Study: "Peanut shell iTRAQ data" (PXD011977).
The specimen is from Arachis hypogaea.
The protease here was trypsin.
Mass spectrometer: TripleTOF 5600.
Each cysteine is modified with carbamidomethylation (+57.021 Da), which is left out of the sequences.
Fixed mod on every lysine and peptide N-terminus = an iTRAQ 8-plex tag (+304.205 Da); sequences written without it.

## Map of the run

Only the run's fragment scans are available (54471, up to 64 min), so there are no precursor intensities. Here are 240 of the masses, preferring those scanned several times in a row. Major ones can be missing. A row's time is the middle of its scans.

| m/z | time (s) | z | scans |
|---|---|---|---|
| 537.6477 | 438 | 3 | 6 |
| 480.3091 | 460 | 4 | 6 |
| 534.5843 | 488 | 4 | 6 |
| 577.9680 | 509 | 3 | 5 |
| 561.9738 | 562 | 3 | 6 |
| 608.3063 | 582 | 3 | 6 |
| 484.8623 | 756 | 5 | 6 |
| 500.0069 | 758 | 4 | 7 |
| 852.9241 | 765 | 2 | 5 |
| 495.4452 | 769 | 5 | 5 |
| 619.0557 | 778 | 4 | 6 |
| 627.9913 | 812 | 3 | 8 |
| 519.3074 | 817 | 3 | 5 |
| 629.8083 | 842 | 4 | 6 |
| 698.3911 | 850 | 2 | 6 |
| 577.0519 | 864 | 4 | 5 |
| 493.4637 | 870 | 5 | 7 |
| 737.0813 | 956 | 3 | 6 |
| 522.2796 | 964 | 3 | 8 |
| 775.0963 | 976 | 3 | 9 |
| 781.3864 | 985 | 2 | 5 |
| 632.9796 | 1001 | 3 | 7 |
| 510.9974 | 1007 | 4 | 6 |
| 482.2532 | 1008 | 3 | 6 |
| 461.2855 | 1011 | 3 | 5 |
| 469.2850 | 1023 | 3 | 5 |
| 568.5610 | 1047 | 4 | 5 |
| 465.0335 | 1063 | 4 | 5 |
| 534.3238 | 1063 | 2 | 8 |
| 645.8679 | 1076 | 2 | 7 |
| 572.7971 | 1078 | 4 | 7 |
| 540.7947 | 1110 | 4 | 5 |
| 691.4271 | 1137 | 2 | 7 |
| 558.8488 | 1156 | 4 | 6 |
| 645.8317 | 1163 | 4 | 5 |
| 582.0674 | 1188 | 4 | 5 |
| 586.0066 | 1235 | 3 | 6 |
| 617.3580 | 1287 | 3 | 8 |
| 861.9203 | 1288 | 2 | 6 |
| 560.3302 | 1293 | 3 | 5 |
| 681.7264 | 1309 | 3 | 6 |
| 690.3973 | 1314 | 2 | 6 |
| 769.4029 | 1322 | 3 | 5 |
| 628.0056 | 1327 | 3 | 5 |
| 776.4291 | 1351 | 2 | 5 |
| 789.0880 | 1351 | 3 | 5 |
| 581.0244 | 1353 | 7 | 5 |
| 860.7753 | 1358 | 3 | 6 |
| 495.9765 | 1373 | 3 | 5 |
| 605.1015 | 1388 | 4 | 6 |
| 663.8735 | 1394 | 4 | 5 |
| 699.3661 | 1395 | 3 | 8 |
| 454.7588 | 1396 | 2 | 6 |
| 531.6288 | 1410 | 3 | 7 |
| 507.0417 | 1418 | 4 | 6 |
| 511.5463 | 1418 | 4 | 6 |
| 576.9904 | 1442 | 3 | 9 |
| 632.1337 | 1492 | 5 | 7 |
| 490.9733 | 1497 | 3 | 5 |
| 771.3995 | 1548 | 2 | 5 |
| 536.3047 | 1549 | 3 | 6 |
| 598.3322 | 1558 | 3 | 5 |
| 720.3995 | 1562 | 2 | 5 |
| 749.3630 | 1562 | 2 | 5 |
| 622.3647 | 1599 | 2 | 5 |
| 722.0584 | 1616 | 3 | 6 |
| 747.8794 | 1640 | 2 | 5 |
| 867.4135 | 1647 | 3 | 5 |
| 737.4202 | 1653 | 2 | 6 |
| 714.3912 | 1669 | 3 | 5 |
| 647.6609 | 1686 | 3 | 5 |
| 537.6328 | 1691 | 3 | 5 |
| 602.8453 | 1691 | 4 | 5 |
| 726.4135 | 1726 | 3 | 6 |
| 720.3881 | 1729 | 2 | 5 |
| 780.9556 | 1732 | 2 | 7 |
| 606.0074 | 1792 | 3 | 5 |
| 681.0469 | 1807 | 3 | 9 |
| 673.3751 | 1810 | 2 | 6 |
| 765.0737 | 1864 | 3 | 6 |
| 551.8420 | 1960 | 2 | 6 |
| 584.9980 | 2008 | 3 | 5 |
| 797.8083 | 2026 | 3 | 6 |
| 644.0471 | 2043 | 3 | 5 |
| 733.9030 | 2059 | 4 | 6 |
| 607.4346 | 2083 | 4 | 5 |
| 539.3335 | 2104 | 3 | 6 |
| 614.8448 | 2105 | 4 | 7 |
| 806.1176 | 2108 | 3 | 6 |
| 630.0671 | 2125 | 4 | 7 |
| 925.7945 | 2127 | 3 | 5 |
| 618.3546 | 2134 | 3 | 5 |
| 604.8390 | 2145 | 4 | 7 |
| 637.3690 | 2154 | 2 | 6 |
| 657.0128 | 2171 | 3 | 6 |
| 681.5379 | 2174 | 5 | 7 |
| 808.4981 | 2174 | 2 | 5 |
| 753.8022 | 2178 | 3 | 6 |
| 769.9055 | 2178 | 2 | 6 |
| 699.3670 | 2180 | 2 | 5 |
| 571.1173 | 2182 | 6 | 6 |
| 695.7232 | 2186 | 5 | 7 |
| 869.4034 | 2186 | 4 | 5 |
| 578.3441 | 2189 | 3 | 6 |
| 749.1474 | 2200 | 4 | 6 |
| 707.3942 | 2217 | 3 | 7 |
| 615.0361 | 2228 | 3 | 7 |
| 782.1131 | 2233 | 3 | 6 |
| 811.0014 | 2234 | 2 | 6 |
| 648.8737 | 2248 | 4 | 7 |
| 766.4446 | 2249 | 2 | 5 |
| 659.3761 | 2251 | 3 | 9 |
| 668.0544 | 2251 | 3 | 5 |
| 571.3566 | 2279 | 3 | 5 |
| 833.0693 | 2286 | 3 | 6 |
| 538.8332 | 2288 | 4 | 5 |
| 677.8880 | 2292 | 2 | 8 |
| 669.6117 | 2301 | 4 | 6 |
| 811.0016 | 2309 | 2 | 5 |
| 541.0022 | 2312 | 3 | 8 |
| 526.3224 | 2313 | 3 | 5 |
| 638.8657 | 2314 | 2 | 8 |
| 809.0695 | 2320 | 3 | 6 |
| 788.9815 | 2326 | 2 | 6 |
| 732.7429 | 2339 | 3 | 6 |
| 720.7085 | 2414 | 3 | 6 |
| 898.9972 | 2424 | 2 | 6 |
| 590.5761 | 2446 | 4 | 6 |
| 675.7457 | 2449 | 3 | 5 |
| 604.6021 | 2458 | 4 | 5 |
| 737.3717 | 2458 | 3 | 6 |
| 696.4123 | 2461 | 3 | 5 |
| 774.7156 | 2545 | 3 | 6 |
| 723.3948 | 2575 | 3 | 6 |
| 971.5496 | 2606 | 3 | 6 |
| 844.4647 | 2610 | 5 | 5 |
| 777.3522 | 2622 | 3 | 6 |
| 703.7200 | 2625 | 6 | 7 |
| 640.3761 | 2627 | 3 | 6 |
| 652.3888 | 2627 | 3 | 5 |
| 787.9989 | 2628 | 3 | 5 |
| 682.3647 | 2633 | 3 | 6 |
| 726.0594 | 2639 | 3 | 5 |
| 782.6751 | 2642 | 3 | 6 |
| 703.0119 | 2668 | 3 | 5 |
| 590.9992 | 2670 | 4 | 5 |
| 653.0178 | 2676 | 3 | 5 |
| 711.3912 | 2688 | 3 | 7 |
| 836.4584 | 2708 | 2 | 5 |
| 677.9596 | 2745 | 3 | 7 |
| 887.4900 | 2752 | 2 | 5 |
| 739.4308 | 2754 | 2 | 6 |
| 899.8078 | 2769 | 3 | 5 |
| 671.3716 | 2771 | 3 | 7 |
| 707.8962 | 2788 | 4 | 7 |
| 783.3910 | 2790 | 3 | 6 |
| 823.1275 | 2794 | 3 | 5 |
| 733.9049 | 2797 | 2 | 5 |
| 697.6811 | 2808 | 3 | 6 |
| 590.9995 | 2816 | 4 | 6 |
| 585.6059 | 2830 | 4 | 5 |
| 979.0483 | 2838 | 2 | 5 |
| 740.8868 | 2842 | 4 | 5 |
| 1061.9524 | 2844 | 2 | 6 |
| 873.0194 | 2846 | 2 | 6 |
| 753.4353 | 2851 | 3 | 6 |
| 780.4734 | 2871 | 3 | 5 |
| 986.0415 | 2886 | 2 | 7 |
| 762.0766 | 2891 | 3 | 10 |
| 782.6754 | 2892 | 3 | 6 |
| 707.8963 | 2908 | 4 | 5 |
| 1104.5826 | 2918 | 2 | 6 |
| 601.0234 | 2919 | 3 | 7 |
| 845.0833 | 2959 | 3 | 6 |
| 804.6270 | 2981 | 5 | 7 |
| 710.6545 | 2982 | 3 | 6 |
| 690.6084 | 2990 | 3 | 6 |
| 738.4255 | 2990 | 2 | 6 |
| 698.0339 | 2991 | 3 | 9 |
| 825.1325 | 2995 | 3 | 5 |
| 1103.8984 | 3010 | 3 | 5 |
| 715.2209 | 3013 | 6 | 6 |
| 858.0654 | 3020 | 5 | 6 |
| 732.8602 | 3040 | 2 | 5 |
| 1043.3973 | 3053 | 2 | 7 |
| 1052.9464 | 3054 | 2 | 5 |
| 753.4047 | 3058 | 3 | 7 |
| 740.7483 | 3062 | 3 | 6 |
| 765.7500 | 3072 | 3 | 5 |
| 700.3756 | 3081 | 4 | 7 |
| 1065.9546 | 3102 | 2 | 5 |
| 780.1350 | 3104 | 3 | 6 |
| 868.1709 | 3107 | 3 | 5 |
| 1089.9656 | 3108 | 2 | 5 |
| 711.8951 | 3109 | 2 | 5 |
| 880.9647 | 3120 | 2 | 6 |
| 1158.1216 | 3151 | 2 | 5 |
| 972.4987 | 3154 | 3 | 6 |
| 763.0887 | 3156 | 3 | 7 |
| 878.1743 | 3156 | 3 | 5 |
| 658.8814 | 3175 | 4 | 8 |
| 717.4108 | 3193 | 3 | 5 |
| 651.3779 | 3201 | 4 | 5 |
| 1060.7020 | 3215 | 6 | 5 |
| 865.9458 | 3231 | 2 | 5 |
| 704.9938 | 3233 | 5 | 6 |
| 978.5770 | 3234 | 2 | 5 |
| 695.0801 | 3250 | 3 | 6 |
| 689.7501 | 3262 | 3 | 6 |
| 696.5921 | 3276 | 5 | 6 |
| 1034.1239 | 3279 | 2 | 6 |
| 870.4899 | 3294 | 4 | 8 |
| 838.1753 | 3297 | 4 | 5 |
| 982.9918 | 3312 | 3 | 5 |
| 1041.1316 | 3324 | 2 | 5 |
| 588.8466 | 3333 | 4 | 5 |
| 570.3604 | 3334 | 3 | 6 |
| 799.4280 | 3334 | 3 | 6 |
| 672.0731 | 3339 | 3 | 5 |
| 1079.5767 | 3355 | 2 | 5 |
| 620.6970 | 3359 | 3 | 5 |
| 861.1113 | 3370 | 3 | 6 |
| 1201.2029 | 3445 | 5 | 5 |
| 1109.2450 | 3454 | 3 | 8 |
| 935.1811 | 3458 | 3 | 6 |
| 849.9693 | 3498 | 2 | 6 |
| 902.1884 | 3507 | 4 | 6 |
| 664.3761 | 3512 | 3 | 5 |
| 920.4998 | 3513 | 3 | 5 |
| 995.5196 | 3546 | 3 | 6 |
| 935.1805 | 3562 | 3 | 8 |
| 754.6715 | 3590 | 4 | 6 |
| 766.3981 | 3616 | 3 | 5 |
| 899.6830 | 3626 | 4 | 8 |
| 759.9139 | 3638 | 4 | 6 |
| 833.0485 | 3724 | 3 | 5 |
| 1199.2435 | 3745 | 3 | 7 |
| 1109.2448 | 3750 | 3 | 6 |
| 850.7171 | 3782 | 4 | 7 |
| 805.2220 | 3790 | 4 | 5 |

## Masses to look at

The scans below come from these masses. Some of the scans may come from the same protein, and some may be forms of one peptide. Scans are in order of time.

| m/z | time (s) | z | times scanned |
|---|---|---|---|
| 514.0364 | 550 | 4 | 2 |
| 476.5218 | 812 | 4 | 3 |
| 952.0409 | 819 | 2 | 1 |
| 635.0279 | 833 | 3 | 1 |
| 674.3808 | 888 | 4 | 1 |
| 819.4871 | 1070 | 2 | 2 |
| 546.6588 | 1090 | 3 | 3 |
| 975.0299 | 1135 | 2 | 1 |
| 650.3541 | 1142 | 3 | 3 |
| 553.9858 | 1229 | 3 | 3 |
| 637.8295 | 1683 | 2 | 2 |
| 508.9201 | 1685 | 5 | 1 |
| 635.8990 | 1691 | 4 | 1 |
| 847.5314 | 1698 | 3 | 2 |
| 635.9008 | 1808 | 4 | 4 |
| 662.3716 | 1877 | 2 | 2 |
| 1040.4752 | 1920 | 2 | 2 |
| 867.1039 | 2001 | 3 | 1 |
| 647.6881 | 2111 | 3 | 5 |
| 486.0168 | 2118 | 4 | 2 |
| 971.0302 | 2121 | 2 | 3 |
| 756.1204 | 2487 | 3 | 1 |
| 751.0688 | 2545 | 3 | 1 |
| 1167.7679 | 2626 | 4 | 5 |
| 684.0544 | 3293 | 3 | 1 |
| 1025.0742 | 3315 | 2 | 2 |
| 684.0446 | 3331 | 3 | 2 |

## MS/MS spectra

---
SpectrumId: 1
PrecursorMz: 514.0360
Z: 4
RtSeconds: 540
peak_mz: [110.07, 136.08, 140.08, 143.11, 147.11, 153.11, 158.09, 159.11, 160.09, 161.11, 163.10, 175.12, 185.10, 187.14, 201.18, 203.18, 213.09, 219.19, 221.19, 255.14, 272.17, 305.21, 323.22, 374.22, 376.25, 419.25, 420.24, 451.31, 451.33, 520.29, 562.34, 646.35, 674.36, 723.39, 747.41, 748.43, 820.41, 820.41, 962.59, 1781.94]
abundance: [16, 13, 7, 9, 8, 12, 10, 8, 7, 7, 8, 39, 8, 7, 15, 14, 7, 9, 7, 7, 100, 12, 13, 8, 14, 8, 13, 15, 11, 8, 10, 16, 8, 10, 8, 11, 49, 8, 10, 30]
Call: DREN[Deamidated]GLFKPDPR (about even, 45%) or anything else (about even, 55%)
Source protein: Alpha-1,4 glucan phosphorylase (Ahy_A01g004455, A0A445EW60), if the peptide is right
Ions assigned: 175.12 is y1; 272.17 is y2; 305.21 is intact tag; 420.24 is b1; 820.41 is b4; 1781.94 is b10

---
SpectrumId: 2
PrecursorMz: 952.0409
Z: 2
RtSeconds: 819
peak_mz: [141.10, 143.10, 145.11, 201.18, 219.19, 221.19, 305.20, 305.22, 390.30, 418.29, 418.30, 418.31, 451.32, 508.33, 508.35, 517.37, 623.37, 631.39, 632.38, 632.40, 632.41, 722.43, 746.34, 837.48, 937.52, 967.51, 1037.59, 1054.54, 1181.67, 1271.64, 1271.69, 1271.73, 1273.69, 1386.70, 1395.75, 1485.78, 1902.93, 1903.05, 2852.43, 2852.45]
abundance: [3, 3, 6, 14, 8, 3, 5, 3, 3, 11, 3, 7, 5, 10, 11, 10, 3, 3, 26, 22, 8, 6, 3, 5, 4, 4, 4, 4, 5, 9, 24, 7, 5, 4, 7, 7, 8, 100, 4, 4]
Call: IVDPHTVDVDGK (almost certain, 99%)
Source protein: Glutathione reductase (Ahy_B06g079905, A0A444YGG9)
Ions assigned: 390.30 is a1; 418.30 is b1; 451.32 is y1; 508.33 is y2; 517.37 is b2; 623.37 is y3; 632.40 is b3; 722.43 is y4; 837.48 is y5; 1037.59 is y7; 1181.67 is b8; 1271.69 is y9; 1386.70 is y10; 1395.75 is b10; 1485.78 is y11

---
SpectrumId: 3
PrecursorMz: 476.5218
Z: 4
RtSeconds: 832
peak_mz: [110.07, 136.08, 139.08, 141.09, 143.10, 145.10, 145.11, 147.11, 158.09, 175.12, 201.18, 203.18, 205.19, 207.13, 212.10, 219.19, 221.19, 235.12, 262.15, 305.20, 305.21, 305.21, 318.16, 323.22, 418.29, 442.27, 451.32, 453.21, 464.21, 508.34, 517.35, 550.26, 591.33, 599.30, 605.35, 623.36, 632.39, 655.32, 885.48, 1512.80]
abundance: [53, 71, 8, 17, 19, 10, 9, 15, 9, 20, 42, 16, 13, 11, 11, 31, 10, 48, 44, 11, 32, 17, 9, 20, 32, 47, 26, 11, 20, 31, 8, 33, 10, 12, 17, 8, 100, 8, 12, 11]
Same neutral mass as scan 2, in a different charge state and at about the same time. The peaks in common include scan 2's b1, b3, y1, y2 and y3.
Call: IVDPHTVDVDGK (almost certain, 99%)
Source protein: Glutathione reductase (Ahy_B06g079905, A0A444YGG9)
Ions assigned: 110.07 is imm(H); 305.21 is intact tag; 418.29 is b1; 451.32 is y1; 453.21 is int(HTVD); 508.34 is y2; 517.35 is b2; 550.26 is int(PHTVD); 591.33 is b8²⁺; 605.35 is y3-H2O; 623.36 is y3; 632.39 is b3

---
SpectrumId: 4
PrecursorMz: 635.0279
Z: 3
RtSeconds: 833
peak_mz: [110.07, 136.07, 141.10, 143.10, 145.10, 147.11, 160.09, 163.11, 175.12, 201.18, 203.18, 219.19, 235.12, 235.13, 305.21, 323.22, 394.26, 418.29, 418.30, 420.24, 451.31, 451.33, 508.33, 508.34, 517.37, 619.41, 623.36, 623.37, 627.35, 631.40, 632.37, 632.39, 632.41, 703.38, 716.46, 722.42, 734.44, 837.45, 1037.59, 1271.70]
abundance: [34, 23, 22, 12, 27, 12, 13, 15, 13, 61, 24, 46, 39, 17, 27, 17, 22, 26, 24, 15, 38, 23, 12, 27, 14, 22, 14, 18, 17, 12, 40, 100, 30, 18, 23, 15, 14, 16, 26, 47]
Same neutral mass as scan 3, in a different charge state and at about the same time. Shared peaks include that scan's b2, b3, y1, y2 and y3.
Call: IVDPHTVDVDGK (almost certain, 99%)
Source protein: Glutathione reductase (Ahy_B06g079905, A0A444YGG9)
Ions assigned: 110.07 is imm(H); 305.21 is intact tag; 418.30 is b1; 451.31 is y1; 508.34 is y2; 517.37 is b2; 623.37 is y3; 627.35 is y9-H2O²⁺; 632.39 is b3; 722.42 is y4; 837.45 is y5; 1037.59 is y7; 1271.70 is y9

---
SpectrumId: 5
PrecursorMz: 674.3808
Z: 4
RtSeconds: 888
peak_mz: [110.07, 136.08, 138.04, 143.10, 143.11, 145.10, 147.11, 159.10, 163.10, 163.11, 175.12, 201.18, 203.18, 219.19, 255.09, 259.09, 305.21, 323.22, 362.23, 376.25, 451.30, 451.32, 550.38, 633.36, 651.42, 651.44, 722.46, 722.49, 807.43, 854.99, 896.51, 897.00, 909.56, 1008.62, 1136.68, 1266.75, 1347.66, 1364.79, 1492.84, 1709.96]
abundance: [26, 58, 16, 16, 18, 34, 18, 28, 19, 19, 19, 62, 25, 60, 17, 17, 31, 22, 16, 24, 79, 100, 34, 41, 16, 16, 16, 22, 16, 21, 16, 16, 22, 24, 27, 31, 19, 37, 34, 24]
Call: GKDVQEVQSETYATVK (almost certain, 99%)
Source protein: alpha,alpha-trehalose-phosphate synthase (UDP-forming) (DS421_19g672170, A0A6B9VFY2)
Ions assigned: 136.08 is imm(Y); 305.21 is intact tag; 362.23 is b1; 451.32 is y1; 550.38 is y2; 633.36 is b6²⁺; 651.42 is y3; 722.46 is y4; 909.56 is b3; 1008.62 is b4; 1136.68 is b5; 1364.79 is b7; 1492.84 is b8

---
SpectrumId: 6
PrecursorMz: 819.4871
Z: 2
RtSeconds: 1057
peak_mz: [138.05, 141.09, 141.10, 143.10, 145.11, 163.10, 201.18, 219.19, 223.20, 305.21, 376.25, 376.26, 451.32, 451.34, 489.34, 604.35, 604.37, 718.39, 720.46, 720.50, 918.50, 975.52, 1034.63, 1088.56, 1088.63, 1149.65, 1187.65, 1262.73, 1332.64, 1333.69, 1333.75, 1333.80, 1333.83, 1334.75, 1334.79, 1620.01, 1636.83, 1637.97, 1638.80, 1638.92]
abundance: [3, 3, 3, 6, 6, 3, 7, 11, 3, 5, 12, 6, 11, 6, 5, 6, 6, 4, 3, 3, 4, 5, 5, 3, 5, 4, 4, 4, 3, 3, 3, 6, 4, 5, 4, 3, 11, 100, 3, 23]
Call: AIDNAEGLVK (almost certain, 99%)
Source protein: Dihydrolipoyl dehydrogenase (Ahy_B01g055422, A0A445AW73)
Ions assigned: 305.21 is intact tag; 376.25 is b1; 451.32 is y1; 489.34 is b2; 604.37 is b3; 718.39 is b4; 720.50 is y4; 918.50 is b6; 975.52 is b7; 1034.63 is y7; 1149.65 is y8; 1187.65 is b9; 1262.73 is y9

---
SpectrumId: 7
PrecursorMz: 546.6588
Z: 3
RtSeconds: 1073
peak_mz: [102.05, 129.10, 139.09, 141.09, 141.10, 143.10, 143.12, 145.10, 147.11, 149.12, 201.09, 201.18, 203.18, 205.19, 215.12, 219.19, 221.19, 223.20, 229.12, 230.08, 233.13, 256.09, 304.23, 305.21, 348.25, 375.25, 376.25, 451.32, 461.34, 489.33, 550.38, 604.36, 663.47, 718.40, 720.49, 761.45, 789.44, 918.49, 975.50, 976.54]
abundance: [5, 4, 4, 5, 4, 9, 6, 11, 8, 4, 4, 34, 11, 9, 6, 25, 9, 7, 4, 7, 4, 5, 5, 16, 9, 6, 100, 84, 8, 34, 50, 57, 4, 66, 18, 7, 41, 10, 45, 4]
The same neutral mass as scan 6, at another charge and at about the same time. The peaks in common include that scan's b1, b2, b3, b4, b6, b7, y1 and y4.
Call: AIDNAEGLVK (almost certain, 99%)
Source protein: Dihydrolipoyl dehydrogenase (Ahy_B01g055422, A0A445AW73)
Ions assigned: 102.05 is imm(E); 201.09 is int(AE); 229.12 is int(ID); 230.08 is int(DN); 305.21 is intact tag; 348.25 is a1; 376.25 is b1; 451.32 is y1; 461.34 is a2; 489.33 is b2; 550.38 is y2; 604.36 is b3; 663.47 is y3; 718.40 is b4; 720.49 is y4; 761.45 is a5; 789.44 is b5; 918.49 is b6; 975.50 is b7

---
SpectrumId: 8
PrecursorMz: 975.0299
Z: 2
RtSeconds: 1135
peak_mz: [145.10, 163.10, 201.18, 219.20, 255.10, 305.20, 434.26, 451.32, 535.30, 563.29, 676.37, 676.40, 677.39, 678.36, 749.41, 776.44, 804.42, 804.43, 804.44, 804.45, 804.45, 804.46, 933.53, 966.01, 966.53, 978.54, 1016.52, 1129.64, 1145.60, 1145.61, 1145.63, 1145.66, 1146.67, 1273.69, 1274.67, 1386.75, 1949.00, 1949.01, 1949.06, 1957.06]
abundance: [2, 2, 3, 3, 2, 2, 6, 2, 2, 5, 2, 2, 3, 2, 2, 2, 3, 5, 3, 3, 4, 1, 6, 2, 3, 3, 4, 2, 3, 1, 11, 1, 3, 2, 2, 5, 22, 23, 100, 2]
Call: EELQPDLAATTTVTR (highly likely, 90%)
Source protein: M-phase phosphoprotein (Ahy_B08g094209, A0A444Y876)
Ions assigned: 434.26 is b1; 535.30 is a2; 563.29 is b2; 749.41 is y7; 776.44 is a4; 804.44 is b4; 933.53 is y9; 1016.52 is b6; 1145.61 is y11; 1273.69 is y12; 1386.75 is y13

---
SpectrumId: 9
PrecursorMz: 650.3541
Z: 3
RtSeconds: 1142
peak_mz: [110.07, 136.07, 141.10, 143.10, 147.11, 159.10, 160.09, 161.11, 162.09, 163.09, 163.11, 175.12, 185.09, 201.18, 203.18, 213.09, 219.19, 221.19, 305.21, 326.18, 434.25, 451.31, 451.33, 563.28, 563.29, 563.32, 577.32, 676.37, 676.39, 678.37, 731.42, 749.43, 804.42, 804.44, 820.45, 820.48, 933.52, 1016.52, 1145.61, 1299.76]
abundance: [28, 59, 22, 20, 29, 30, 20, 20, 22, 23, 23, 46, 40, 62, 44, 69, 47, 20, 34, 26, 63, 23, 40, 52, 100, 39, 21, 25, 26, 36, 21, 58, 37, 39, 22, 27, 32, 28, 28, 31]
Same neutral mass as scan 8, in a different charge state and at about the same time. Recurring here: scan 8's b1, b2, b4, b6, y7, y9 and y11.
Call: EELQPDLAATTTVTR (almost certain, 99%)
Source protein: M-phase phosphoprotein (Ahy_B08g094209, A0A444Y876)
Ions assigned: 175.12 is y1; 434.25 is b1; 563.29 is b2; 577.32 is y5; 676.39 is b3; 678.37 is y6; 749.43 is y7; 804.44 is b4; 820.45 is y8; 933.52 is y9; 1016.52 is b6; 1145.61 is y11

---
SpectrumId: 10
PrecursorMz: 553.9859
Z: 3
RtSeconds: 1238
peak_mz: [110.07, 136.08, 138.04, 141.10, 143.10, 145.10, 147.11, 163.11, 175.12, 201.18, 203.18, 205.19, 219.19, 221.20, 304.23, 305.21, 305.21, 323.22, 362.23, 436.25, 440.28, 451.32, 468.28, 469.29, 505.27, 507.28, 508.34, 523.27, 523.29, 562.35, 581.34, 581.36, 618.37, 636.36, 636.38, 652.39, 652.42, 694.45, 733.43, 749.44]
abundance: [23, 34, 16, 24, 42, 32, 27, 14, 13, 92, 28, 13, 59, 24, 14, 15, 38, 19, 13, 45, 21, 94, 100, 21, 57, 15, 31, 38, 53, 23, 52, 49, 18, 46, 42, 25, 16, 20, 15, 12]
Call: MSILSTAGSGK (almost certain, 99%)
Source protein: Alpha-1,4 glucan phosphorylase (Ahy_A01g004455, A0A445EW60)
Ions assigned: 305.21 is intact tag; 436.25 is b1; 451.32 is y1; 505.27 is b2-H2O; 508.34 is y2; 523.29 is b2; 636.38 is b3; 652.39 is y4

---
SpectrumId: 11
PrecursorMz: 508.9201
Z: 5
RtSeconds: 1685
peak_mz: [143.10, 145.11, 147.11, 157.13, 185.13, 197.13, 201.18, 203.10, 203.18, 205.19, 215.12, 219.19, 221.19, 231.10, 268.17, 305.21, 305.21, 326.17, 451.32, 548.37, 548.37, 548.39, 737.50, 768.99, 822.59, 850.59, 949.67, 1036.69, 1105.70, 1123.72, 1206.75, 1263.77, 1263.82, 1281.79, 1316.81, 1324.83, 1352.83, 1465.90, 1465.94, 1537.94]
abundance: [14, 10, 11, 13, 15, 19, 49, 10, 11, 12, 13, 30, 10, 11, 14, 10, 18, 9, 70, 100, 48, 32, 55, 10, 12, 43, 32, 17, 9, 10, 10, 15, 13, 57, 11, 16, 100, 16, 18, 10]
Call: KIVSSTGALALTEIPK (almost certain, 99%)
Source protein: Dihydrolipoyl dehydrogenase (Ahy_B01g055422, A0A445AW73)
Ions assigned: 157.13 is int(AL-CO); 185.13 is int(AL); 231.10 is int(TE); 305.21 is intact tag; 451.32 is y1; 548.37 is y2; 737.50 is b1; 768.99 is b10²⁺; 822.59 is a2; 850.59 is b2; 949.67 is b3; 1036.69 is b4; 1105.70 is b5-H2O; 1123.72 is b5; 1206.75 is b6-H2O; 1263.77 is b7-H2O; 1281.79 is b7; 1316.81 is y10; 1324.83 is a8; 1352.83 is b8; 1465.94 is b9

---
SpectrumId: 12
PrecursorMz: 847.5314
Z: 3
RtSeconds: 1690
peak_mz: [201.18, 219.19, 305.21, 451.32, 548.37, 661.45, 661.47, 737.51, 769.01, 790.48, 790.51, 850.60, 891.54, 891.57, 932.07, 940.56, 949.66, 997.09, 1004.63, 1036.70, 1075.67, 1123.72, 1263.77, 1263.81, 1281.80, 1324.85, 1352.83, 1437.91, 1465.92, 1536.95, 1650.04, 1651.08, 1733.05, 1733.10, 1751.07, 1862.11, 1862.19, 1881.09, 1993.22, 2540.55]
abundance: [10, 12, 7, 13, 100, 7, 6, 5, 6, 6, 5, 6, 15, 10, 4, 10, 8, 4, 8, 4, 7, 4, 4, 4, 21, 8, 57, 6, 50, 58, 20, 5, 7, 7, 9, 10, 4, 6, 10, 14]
Same neutral mass as scan 11, in a different charge state and at about the same time. Recurring here: scan 11's b3, b4, b5, b7, b8, b9, y1 and y2.
Call: KIVSSTGALALTEIPK (almost certain, 99%)
Source protein: Dihydrolipoyl dehydrogenase (Ahy_B01g055422, A0A445AW73)
Ions assigned: 305.21 is intact tag; 451.32 is y1; 548.37 is y2; 661.45 is y3; 737.51 is b1; 790.51 is y4; 850.60 is b2; 891.54 is y5; 940.56 is b13²⁺; 949.66 is b3; 1004.63 is y6; 1036.70 is b4; 1075.67 is y7; 1123.72 is b5; 1263.81 is b7-H2O; 1281.80 is b7; 1352.83 is b8; 1437.91 is a9; 1465.92 is b9; 1536.95 is b10; 1650.04 is b11; 1733.10 is b12-H2O; 1751.07 is b12; 1862.11 is b13-H2O; 1993.22 is b14

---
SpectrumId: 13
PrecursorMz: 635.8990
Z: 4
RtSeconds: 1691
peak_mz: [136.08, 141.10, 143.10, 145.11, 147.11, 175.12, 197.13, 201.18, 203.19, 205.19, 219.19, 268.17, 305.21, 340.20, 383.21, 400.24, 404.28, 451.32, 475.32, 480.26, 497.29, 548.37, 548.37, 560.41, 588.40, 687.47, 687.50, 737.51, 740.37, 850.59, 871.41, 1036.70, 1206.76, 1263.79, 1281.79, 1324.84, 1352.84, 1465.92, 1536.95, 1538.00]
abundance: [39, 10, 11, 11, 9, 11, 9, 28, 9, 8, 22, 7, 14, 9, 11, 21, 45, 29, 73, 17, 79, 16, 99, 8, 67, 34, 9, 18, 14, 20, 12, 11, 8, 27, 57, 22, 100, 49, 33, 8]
Same neutral mass as scan 11, at another charge and at about the same time. Shared peaks include scan 11's b1, b2, b4, b7, b8, b9, y1 and y2.
Call: KIVSSTGALALTEIPK (almost certain, 99%)
Source protein: Dihydrolipoyl dehydrogenase (Ahy_B01g055422, A0A445AW73)
Ions assigned: 305.21 is intact tag; 451.32 is y1; 548.37 is y2; 737.51 is b1; 850.59 is b2; 1036.70 is b4; 1206.76 is b6-H2O; 1263.79 is b7-H2O; 1281.79 is b7; 1324.84 is a8; 1352.84 is b8; 1465.92 is b9; 1536.95 is b10
Apparently also in the isolation window: VALVYGQMNEPPGAR/3 at m/z 636.01, with 175.12 is y1; 475.32 is b2; 497.29 is y5; 588.40 is b3; 687.47 is b4; 871.41 is y8

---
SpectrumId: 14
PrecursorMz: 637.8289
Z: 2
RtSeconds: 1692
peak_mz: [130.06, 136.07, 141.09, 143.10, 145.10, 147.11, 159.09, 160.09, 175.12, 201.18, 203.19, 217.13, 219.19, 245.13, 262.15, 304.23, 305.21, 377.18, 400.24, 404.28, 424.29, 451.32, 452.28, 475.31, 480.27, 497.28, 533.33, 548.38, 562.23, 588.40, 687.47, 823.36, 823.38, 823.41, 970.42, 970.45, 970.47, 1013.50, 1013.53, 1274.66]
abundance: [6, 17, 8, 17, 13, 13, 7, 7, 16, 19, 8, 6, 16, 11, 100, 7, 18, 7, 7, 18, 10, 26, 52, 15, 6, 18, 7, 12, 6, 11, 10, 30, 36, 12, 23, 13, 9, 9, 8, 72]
Call: FPFMAN[Deamidated]SR (almost certain, 99%)
Source protein: Dihydrolipoyl dehydrogenase (Ahy_B01g055422, A0A445AW73)
Ions assigned: 175.12 is y1; 245.13 is y2-NH3; 262.15 is y2; 305.21 is intact tag; 377.18 is y3; 424.29 is a1; 452.28 is b1; 562.23 is y5-NH3; 823.38 is y7; 1013.50 is b6; 1274.66 is precursor

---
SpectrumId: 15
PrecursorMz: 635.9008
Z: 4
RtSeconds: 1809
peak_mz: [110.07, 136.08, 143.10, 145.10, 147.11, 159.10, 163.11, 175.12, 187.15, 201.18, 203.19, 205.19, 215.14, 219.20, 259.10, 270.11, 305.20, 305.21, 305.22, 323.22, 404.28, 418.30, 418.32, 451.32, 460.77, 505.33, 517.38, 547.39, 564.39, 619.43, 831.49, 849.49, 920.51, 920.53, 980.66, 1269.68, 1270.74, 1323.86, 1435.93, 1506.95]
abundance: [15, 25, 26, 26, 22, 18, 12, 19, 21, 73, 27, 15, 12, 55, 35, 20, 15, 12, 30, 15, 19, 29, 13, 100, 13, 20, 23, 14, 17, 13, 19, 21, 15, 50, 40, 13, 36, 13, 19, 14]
Call: IVSSTGALALTEIPKK (highly likely, 90%)
Source protein: Dihydrolipoyl dehydrogenase (Ahy_B01g055422, A0A445AW73)
Ions assigned: 418.30 is b1; 451.32 is y1; 547.39 is y4²⁺; 831.49 is b6-H2O; 849.49 is b6; 920.53 is b7; 980.66 is y3; 1323.86 is y6

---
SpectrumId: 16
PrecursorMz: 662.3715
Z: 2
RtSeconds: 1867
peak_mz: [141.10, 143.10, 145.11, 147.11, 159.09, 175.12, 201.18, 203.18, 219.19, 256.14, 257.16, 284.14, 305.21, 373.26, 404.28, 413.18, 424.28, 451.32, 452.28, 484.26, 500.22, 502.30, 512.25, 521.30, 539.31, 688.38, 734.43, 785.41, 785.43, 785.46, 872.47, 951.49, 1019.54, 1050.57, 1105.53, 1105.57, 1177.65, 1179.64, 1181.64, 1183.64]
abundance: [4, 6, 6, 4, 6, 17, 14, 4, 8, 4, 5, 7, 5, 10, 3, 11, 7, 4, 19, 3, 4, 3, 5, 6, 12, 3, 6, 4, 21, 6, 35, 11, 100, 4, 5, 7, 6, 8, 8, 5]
Call: FSPWEVVR (almost certain, 99%)
Source protein: Alpha-1,4 glucan phosphorylase (Ahy_A01g004455, A0A445EW60)
Ions assigned: 159.09 is imm(W); 175.12 is y1; 257.16 is y2-NH3; 305.21 is intact tag; 373.26 is y3; 413.18 is int(PWE); 424.28 is a1; 452.28 is b1; 500.22 is int(SPWE); 502.30 is y4; 512.25 is int(PWEV); 539.31 is b2; 688.38 is y5; 785.43 is y6; 872.47 is y7; 951.49 is b5; 1050.57 is b6

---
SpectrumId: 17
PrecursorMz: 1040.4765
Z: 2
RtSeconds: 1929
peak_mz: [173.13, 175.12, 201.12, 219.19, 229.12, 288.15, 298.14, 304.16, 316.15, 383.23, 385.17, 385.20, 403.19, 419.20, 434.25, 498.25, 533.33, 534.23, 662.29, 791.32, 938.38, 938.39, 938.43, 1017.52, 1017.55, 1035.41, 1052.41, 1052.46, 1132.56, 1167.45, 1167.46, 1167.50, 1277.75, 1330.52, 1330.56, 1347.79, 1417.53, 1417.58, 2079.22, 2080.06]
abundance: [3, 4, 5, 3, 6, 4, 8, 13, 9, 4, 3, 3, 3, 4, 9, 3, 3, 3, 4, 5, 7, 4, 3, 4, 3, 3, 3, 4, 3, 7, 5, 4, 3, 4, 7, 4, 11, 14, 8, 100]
Call: unassigned

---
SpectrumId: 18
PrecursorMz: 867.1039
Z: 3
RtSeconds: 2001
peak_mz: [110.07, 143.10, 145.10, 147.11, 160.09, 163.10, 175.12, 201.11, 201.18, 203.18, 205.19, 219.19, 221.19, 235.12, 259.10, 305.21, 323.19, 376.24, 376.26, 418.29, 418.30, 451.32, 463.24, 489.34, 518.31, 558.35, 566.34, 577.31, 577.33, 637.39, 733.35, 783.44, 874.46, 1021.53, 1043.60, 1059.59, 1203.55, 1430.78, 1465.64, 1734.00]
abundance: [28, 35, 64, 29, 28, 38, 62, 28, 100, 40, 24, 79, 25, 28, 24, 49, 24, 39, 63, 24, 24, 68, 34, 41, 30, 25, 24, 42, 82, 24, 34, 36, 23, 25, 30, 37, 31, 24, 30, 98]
Call: SANPHNYDFDLFTIGAGSGGVR (highly likely, 85%) or anything else (less likely, 15%)
Source protein: Glutathione reductase (Ahy_B06g079905, A0A444YGG9)
Ions assigned: 110.07 is imm(H); 175.12 is y1; 463.24 is b6²⁺; 577.33 is b3; 733.35 is b10²⁺; 874.46 is y10; 1021.53 is y11; 1203.55 is b8; 1465.64 is b10

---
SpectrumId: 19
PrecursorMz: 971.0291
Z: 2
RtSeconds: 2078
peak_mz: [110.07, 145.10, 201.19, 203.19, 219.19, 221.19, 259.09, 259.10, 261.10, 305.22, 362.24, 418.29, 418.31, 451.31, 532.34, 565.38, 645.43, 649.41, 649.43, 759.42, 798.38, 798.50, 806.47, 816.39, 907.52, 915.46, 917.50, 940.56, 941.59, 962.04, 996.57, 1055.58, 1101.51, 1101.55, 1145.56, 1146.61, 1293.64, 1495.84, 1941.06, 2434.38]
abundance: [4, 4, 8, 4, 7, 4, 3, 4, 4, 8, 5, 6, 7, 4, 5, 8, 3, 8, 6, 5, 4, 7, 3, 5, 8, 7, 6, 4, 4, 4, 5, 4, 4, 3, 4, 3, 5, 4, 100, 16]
Call: GPWNWAEFPTK (highly likely, 90%)
Source protein: Alpha-1,4 glucan phosphorylase (Ahy_A01g004455, A0A445EW60)
Ions assigned: 451.31 is y1; 649.41 is y3; 759.42 is b4; 907.52 is y5-H2O; 962.04 is precursor-H2O²⁺; 996.57 is y6; 1145.56 is b7

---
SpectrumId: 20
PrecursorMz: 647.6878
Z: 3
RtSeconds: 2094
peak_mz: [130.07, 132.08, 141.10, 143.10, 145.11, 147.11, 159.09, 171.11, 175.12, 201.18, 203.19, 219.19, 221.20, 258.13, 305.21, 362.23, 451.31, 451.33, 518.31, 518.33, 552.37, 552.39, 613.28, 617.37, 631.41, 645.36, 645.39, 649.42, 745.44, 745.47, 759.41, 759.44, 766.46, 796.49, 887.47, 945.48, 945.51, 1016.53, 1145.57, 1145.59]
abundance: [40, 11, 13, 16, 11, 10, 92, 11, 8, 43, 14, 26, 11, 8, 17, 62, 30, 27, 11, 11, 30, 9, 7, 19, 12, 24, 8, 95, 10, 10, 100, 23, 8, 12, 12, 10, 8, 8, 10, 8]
The same neutral mass as scan 19, in a different charge state and at about the same time. Shared peaks include scan 19's b4, b7, y1 and y3.
Call: GPWNWAEFPTK (almost certain, 99%)
Source protein: Alpha-1,4 glucan phosphorylase (Ahy_A01g004455, A0A445EW60)
Ions assigned: 159.09 is imm(W); 258.13 is int(WA); 305.21 is intact tag; 362.23 is b1; 451.31 is y1; 552.37 is y2; 617.37 is a3; 631.41 is y3-H2O; 645.36 is b3; 649.42 is y3; 759.41 is b4; 796.49 is y4; 945.48 is b5; 1016.53 is b6; 1145.57 is b7

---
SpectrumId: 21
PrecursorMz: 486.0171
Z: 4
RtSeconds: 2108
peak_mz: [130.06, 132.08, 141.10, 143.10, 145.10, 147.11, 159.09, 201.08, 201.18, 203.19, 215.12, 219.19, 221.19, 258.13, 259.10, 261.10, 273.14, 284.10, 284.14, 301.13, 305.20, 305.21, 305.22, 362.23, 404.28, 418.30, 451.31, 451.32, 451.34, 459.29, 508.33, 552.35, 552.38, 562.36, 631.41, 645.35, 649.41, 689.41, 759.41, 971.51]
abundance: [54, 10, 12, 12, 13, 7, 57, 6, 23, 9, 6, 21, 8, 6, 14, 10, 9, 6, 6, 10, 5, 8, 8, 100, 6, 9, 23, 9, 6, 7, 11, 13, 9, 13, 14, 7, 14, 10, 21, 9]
Same neutral mass as scan 20, at another charge and at about the same time. Recurring here: that scan's b1, b3, b4, y2 and y3.
Call: GPWNWAEFPTK (almost certain, 99%)
Source protein: Alpha-1,4 glucan phosphorylase (Ahy_A01g004455, A0A445EW60)
Ions assigned: 159.09 is imm(W); 305.21 is intact tag; 362.23 is b1; 451.32 is y1; 459.29 is b2; 552.38 is y2; 631.41 is y3-H2O; 645.35 is b3; 649.41 is y3; 759.41 is b4

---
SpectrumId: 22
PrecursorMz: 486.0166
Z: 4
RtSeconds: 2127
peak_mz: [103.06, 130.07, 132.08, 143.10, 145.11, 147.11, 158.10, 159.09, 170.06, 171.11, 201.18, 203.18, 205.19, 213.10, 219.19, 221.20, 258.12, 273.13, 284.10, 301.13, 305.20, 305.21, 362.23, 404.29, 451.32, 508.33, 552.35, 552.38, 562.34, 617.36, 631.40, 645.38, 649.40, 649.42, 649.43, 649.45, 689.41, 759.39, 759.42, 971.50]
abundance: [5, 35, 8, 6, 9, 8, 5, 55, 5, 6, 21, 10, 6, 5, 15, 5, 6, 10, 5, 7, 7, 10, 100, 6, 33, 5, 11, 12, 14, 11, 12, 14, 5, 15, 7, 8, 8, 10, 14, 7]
The same precursor as scan 21 and at about the same time. Recurring here: scan 21's b1, y1 and y3.
Call: GPWNWAEFPTK (almost certain, 99%)
Source protein: Alpha-1,4 glucan phosphorylase (Ahy_A01g004455, A0A445EW60)
Ions assigned: 159.09 is imm(W); 258.12 is int(WA); 362.23 is b1; 451.32 is y1; 617.36 is a3; 631.40 is y3-H2O; 645.38 is b3; 649.42 is y3

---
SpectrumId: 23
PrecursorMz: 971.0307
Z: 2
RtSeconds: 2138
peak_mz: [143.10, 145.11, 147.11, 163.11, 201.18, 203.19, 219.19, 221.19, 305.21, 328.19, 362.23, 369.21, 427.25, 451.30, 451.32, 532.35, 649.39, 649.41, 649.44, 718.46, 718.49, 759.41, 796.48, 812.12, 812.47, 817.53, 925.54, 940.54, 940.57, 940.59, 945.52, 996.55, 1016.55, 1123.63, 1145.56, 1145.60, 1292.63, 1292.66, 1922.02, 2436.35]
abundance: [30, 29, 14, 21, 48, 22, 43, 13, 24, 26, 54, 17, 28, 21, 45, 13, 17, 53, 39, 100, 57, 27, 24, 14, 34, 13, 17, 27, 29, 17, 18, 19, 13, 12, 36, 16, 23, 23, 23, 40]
Same precursor as scan 19. The peaks in common include that scan's b4, b7, y1, y3 and y6.
Call: GPWNWAEFPTK (almost certain, 99%)
Source protein: Alpha-1,4 glucan phosphorylase (Ahy_A01g004455, A0A445EW60)
Ions assigned: 305.21 is intact tag; 362.23 is b1; 451.32 is y1; 649.41 is y3; 759.41 is b4; 796.48 is y4; 925.54 is y5; 996.55 is y6; 1145.56 is b7; 1292.63 is b8

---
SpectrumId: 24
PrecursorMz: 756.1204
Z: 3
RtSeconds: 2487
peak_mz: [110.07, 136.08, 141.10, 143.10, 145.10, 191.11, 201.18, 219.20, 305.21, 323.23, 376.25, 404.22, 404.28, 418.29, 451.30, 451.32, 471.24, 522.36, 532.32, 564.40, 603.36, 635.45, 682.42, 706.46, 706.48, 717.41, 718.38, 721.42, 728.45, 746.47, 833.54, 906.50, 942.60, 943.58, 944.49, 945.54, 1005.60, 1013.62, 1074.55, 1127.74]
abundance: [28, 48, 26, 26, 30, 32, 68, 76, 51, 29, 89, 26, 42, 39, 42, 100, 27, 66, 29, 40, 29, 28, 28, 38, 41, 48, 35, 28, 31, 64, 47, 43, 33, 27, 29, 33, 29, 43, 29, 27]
Call: INLTPVALM[Oxidation]EGVALAK with an M+2 precursor (more likely than not, 75%) or anything else (less likely, 25%)
Source protein: Glutathione reductase (Ahy_B06g079905, A0A444YGG9), if the peptide is right
Ions assigned: 305.21 is intact tag; 418.29 is b1; 451.32 is y1; 522.36 is y2; 706.48 is y4; 728.45 is b4-H2O; 746.47 is b4; 942.60 is b6; 1013.62 is b7

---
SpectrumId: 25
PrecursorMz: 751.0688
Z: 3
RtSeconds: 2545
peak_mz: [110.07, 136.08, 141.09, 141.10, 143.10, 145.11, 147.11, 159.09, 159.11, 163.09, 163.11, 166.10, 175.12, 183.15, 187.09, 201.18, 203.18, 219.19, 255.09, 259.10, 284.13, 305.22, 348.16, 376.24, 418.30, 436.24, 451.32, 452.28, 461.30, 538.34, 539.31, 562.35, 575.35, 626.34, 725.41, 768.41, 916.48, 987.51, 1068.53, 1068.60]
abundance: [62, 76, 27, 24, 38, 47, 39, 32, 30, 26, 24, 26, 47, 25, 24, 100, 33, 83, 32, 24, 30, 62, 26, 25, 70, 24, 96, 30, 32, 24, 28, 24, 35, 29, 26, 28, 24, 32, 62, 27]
Call: FSSVEVDLAAM[Oxidation]MAQK (about even, 50%) or FSSVEVDLAAMM[Oxidation]AQK (about even, 40%)
Too few site-determining ions to place the modification firmly.
Source protein: Dihydrolipoyl dehydrogenase (Ahy_B01g055422, A0A445AW73)
Ions assigned for the first candidate: 451.32 is y1; 452.28 is b1; 539.31 is b2; 562.35 is y2-NH3; 626.34 is b3; 725.41 is b4; 1068.53 is b7

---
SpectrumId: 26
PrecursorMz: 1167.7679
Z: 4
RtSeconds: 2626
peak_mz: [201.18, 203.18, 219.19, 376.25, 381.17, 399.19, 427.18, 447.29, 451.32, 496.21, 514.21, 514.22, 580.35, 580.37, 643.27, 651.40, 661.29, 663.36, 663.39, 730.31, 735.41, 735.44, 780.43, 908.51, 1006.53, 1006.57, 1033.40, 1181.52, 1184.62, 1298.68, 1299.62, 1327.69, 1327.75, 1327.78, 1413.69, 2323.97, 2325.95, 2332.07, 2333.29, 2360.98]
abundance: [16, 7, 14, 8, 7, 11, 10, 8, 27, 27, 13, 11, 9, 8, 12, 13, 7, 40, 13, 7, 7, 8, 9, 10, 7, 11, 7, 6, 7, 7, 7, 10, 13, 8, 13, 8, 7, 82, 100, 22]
Call: unidentified

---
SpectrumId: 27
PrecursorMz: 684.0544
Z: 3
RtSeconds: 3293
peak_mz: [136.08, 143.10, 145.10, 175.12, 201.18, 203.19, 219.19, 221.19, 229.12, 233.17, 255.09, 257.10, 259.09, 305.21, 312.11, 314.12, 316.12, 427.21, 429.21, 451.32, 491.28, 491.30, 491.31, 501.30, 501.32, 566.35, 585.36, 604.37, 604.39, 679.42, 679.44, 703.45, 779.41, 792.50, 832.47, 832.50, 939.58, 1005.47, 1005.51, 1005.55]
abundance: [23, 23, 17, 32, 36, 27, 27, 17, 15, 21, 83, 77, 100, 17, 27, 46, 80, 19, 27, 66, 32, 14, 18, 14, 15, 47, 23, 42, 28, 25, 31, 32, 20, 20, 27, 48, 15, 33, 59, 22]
Call: WLVEIVPEYDNIVR with an M+1 precursor (almost certain, 99%)
Source protein: Uncharacterized protein (Ahy_B03g062656, A0A444ZUV5)
Ions assigned: 136.08 is imm(Y); 175.12 is y1; 491.30 is b1; 501.32 is y4; 604.37 is b2; 703.45 is b3; 779.41 is y6; 832.50 is b4; 1005.51 is y8

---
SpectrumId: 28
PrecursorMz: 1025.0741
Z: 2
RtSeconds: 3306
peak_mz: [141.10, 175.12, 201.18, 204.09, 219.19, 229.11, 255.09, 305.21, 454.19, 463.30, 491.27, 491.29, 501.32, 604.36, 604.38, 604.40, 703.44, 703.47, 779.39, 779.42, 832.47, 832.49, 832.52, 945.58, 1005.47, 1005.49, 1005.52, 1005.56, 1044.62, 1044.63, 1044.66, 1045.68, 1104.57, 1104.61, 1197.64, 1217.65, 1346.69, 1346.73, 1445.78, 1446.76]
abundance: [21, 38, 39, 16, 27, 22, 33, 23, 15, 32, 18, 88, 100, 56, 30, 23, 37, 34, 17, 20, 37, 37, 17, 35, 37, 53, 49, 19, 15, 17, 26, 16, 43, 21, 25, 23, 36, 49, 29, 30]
Call: WLVEIVPEYDNIVR (almost certain, 99%)
Source protein: Uncharacterized protein (Ahy_B03g062656, A0A444ZUV5)
Ions assigned: 175.12 is y1; 305.21 is intact tag; 463.30 is a1; 491.29 is b1; 501.32 is y4; 604.38 is b2; 703.44 is b3; 779.39 is y6; 832.49 is b4; 945.58 is b5; 1005.49 is y8; 1044.63 is b6; 1104.57 is y9; 1217.65 is y10; 1346.69 is y11; 1445.78 is y12

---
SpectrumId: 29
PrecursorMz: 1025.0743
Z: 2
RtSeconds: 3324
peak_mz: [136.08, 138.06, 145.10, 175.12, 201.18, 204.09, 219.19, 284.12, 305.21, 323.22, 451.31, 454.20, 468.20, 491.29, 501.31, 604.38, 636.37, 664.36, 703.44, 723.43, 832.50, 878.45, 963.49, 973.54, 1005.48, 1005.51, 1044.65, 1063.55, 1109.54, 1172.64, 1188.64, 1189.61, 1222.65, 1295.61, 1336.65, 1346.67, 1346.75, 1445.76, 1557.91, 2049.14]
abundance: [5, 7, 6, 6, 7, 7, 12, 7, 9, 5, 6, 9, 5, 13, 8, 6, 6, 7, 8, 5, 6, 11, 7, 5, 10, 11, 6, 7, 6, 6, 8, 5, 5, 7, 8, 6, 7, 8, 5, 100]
Same precursor as scan 28 and at about the same time. The peaks in common include that scan's b2, b3, b4, b6, y1, y4, y11 and y12.
Call: WLVEIVPEYDNIVR (almost certain, 99%)
Source protein: Uncharacterized protein (Ahy_B03g062656, A0A444ZUV5)
Ions assigned: 136.08 is imm(Y); 175.12 is y1; 305.21 is intact tag; 491.29 is b1; 501.31 is y4; 604.38 is b2; 703.44 is b3; 832.50 is b4; 1005.51 is y8; 1044.65 is b6; 1346.67 is y11; 1445.76 is y12; 2049.14 is precursor

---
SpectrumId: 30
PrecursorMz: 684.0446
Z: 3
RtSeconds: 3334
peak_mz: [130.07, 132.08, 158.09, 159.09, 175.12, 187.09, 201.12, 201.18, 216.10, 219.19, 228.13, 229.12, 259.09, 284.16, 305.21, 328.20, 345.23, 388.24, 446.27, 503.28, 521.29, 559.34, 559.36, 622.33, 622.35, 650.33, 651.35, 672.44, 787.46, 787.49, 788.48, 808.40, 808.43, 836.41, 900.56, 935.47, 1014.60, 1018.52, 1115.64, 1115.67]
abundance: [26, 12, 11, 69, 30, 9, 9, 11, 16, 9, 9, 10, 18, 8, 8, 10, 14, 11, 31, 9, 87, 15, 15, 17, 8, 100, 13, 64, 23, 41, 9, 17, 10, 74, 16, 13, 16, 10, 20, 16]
Call: TDEWVTNLDLLTGLR (almost certain, 99%)
Source protein: Alpha-1,4 glucan phosphorylase (Ahy_A01g004455, A0A445EW60)
Ions assigned: 158.09 is y1-NH3; 159.09 is imm(W); 175.12 is y1; 201.12 is int(VT); 216.10 is int(TN); 228.13 is int(NL); 229.12 is int(LD); 328.20 is y3-NH3; 345.23 is y3; 446.27 is y4; 503.28 is b2-H2O; 521.29 is b2; 559.36 is y5; 622.33 is a3; 650.33 is b3; 672.44 is y6; 787.46 is y7; 836.41 is b4; 900.56 is y8; 935.47 is b5; 1014.60 is y9; 1018.52 is b6-H2O; 1115.64 is y10

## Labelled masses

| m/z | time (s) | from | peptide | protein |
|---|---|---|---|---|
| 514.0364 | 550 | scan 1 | DREN[Deamidated]GLFKPDPR (only a guess) | Alpha-1,4 glucan phosphorylase (A0A445EW60), if the peptide is right |
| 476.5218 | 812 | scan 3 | IVDPHTVDVDGK | Glutathione reductase (A0A444YGG9) |
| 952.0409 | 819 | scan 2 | IVDPHTVDVDGK | Glutathione reductase (A0A444YGG9) |
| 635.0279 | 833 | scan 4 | IVDPHTVDVDGK | Glutathione reductase (A0A444YGG9) |
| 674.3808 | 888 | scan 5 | GKDVQEVQSETYATVK | alpha,alpha-trehalose-phosphate synthase (UDP-forming) (A0A6B9VFY2) |
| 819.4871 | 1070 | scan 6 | AIDNAEGLVK | Dihydrolipoyl dehydrogenase (A0A445AW73) |
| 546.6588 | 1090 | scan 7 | AIDNAEGLVK | Dihydrolipoyl dehydrogenase (A0A445AW73) |
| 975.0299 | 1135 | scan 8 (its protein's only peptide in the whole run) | EELQPDLAATTTVTR | M-phase phosphoprotein (A0A444Y876) (rests on one peptide) |
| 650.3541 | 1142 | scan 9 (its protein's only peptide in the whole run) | EELQPDLAATTTVTR | M-phase phosphoprotein (A0A444Y876) (rests on one peptide) |
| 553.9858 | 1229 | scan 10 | MSILSTAGSGK | Alpha-1,4 glucan phosphorylase (A0A445EW60) |
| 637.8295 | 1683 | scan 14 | FPFMAN[Deamidated]SR | Dihydrolipoyl dehydrogenase (A0A445AW73) |
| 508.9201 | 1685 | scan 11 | KIVSSTGALALTEIPK | Dihydrolipoyl dehydrogenase (A0A445AW73) |
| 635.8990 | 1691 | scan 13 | KIVSSTGALALTEIPK | Dihydrolipoyl dehydrogenase (A0A445AW73) |
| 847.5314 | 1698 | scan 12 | KIVSSTGALALTEIPK | Dihydrolipoyl dehydrogenase (A0A445AW73) |
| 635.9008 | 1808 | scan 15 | IVSSTGALALTEIPKK | Dihydrolipoyl dehydrogenase (A0A445AW73) |
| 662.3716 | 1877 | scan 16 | FSPWEVVR | Alpha-1,4 glucan phosphorylase (A0A445EW60) |
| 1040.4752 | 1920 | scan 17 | unlabelled | - |
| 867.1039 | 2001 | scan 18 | SANPHNYDFDLFTIGAGSGGVR | Glutathione reductase (A0A444YGG9) |
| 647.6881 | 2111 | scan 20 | GPWNWAEFPTK | Alpha-1,4 glucan phosphorylase (A0A445EW60) |
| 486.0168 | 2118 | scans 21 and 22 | GPWNWAEFPTK | Alpha-1,4 glucan phosphorylase (A0A445EW60) |
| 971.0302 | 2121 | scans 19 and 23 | GPWNWAEFPTK | Alpha-1,4 glucan phosphorylase (A0A445EW60) |
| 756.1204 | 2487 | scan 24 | INLTPVALM[Oxidation]EGVALAK with an M+2 precursor (uncertain) | Glutathione reductase (A0A444YGG9), if the peptide is right |
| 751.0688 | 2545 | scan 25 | FSSVEVDLAAM[Oxidation]MAQK (site uncertain) | Dihydrolipoyl dehydrogenase (A0A445AW73) |
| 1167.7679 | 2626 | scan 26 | unlabelled | - |
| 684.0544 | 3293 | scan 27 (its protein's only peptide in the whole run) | WLVEIVPEYDNIVR with an M+1 precursor | Uncharacterized protein (A0A444ZUV5) (rests on one peptide) |
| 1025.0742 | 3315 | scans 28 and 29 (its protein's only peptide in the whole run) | WLVEIVPEYDNIVR | Uncharacterized protein (A0A444ZUV5) (rests on one peptide) |
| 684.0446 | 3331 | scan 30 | TDEWVTNLDLLTGLR | Alpha-1,4 glucan phosphorylase (A0A445EW60) |

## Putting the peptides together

- Scans 2, 3, 4 and 18: 2 peptides of Glutathione reductase (Ahy_B06g079905, A0A444YGG9). These scans cover residues 225-246 and 355-366 of its 711 residues. Scan 24 may belong here too.
- Scans 6, 7, 11, 12, 13, 14, 15 and 25: 5 peptides of Dihydrolipoyl dehydrogenase (Ahy_B01g055422, A0A445AW73). These scans cover residues 116-130, 202-218, 422-429 and 432-441 of its 509 residues.
- Scans 10, 16, 19, 20, 21, 22, 23 and 30: 4 peptides of Alpha-1,4 glucan phosphorylase (Ahy_A01g004455, A0A445EW60). These scans cover residues 198-205, 333-343, 521-535 and 817-827 of its 850 residues. Scan 1 may belong here too.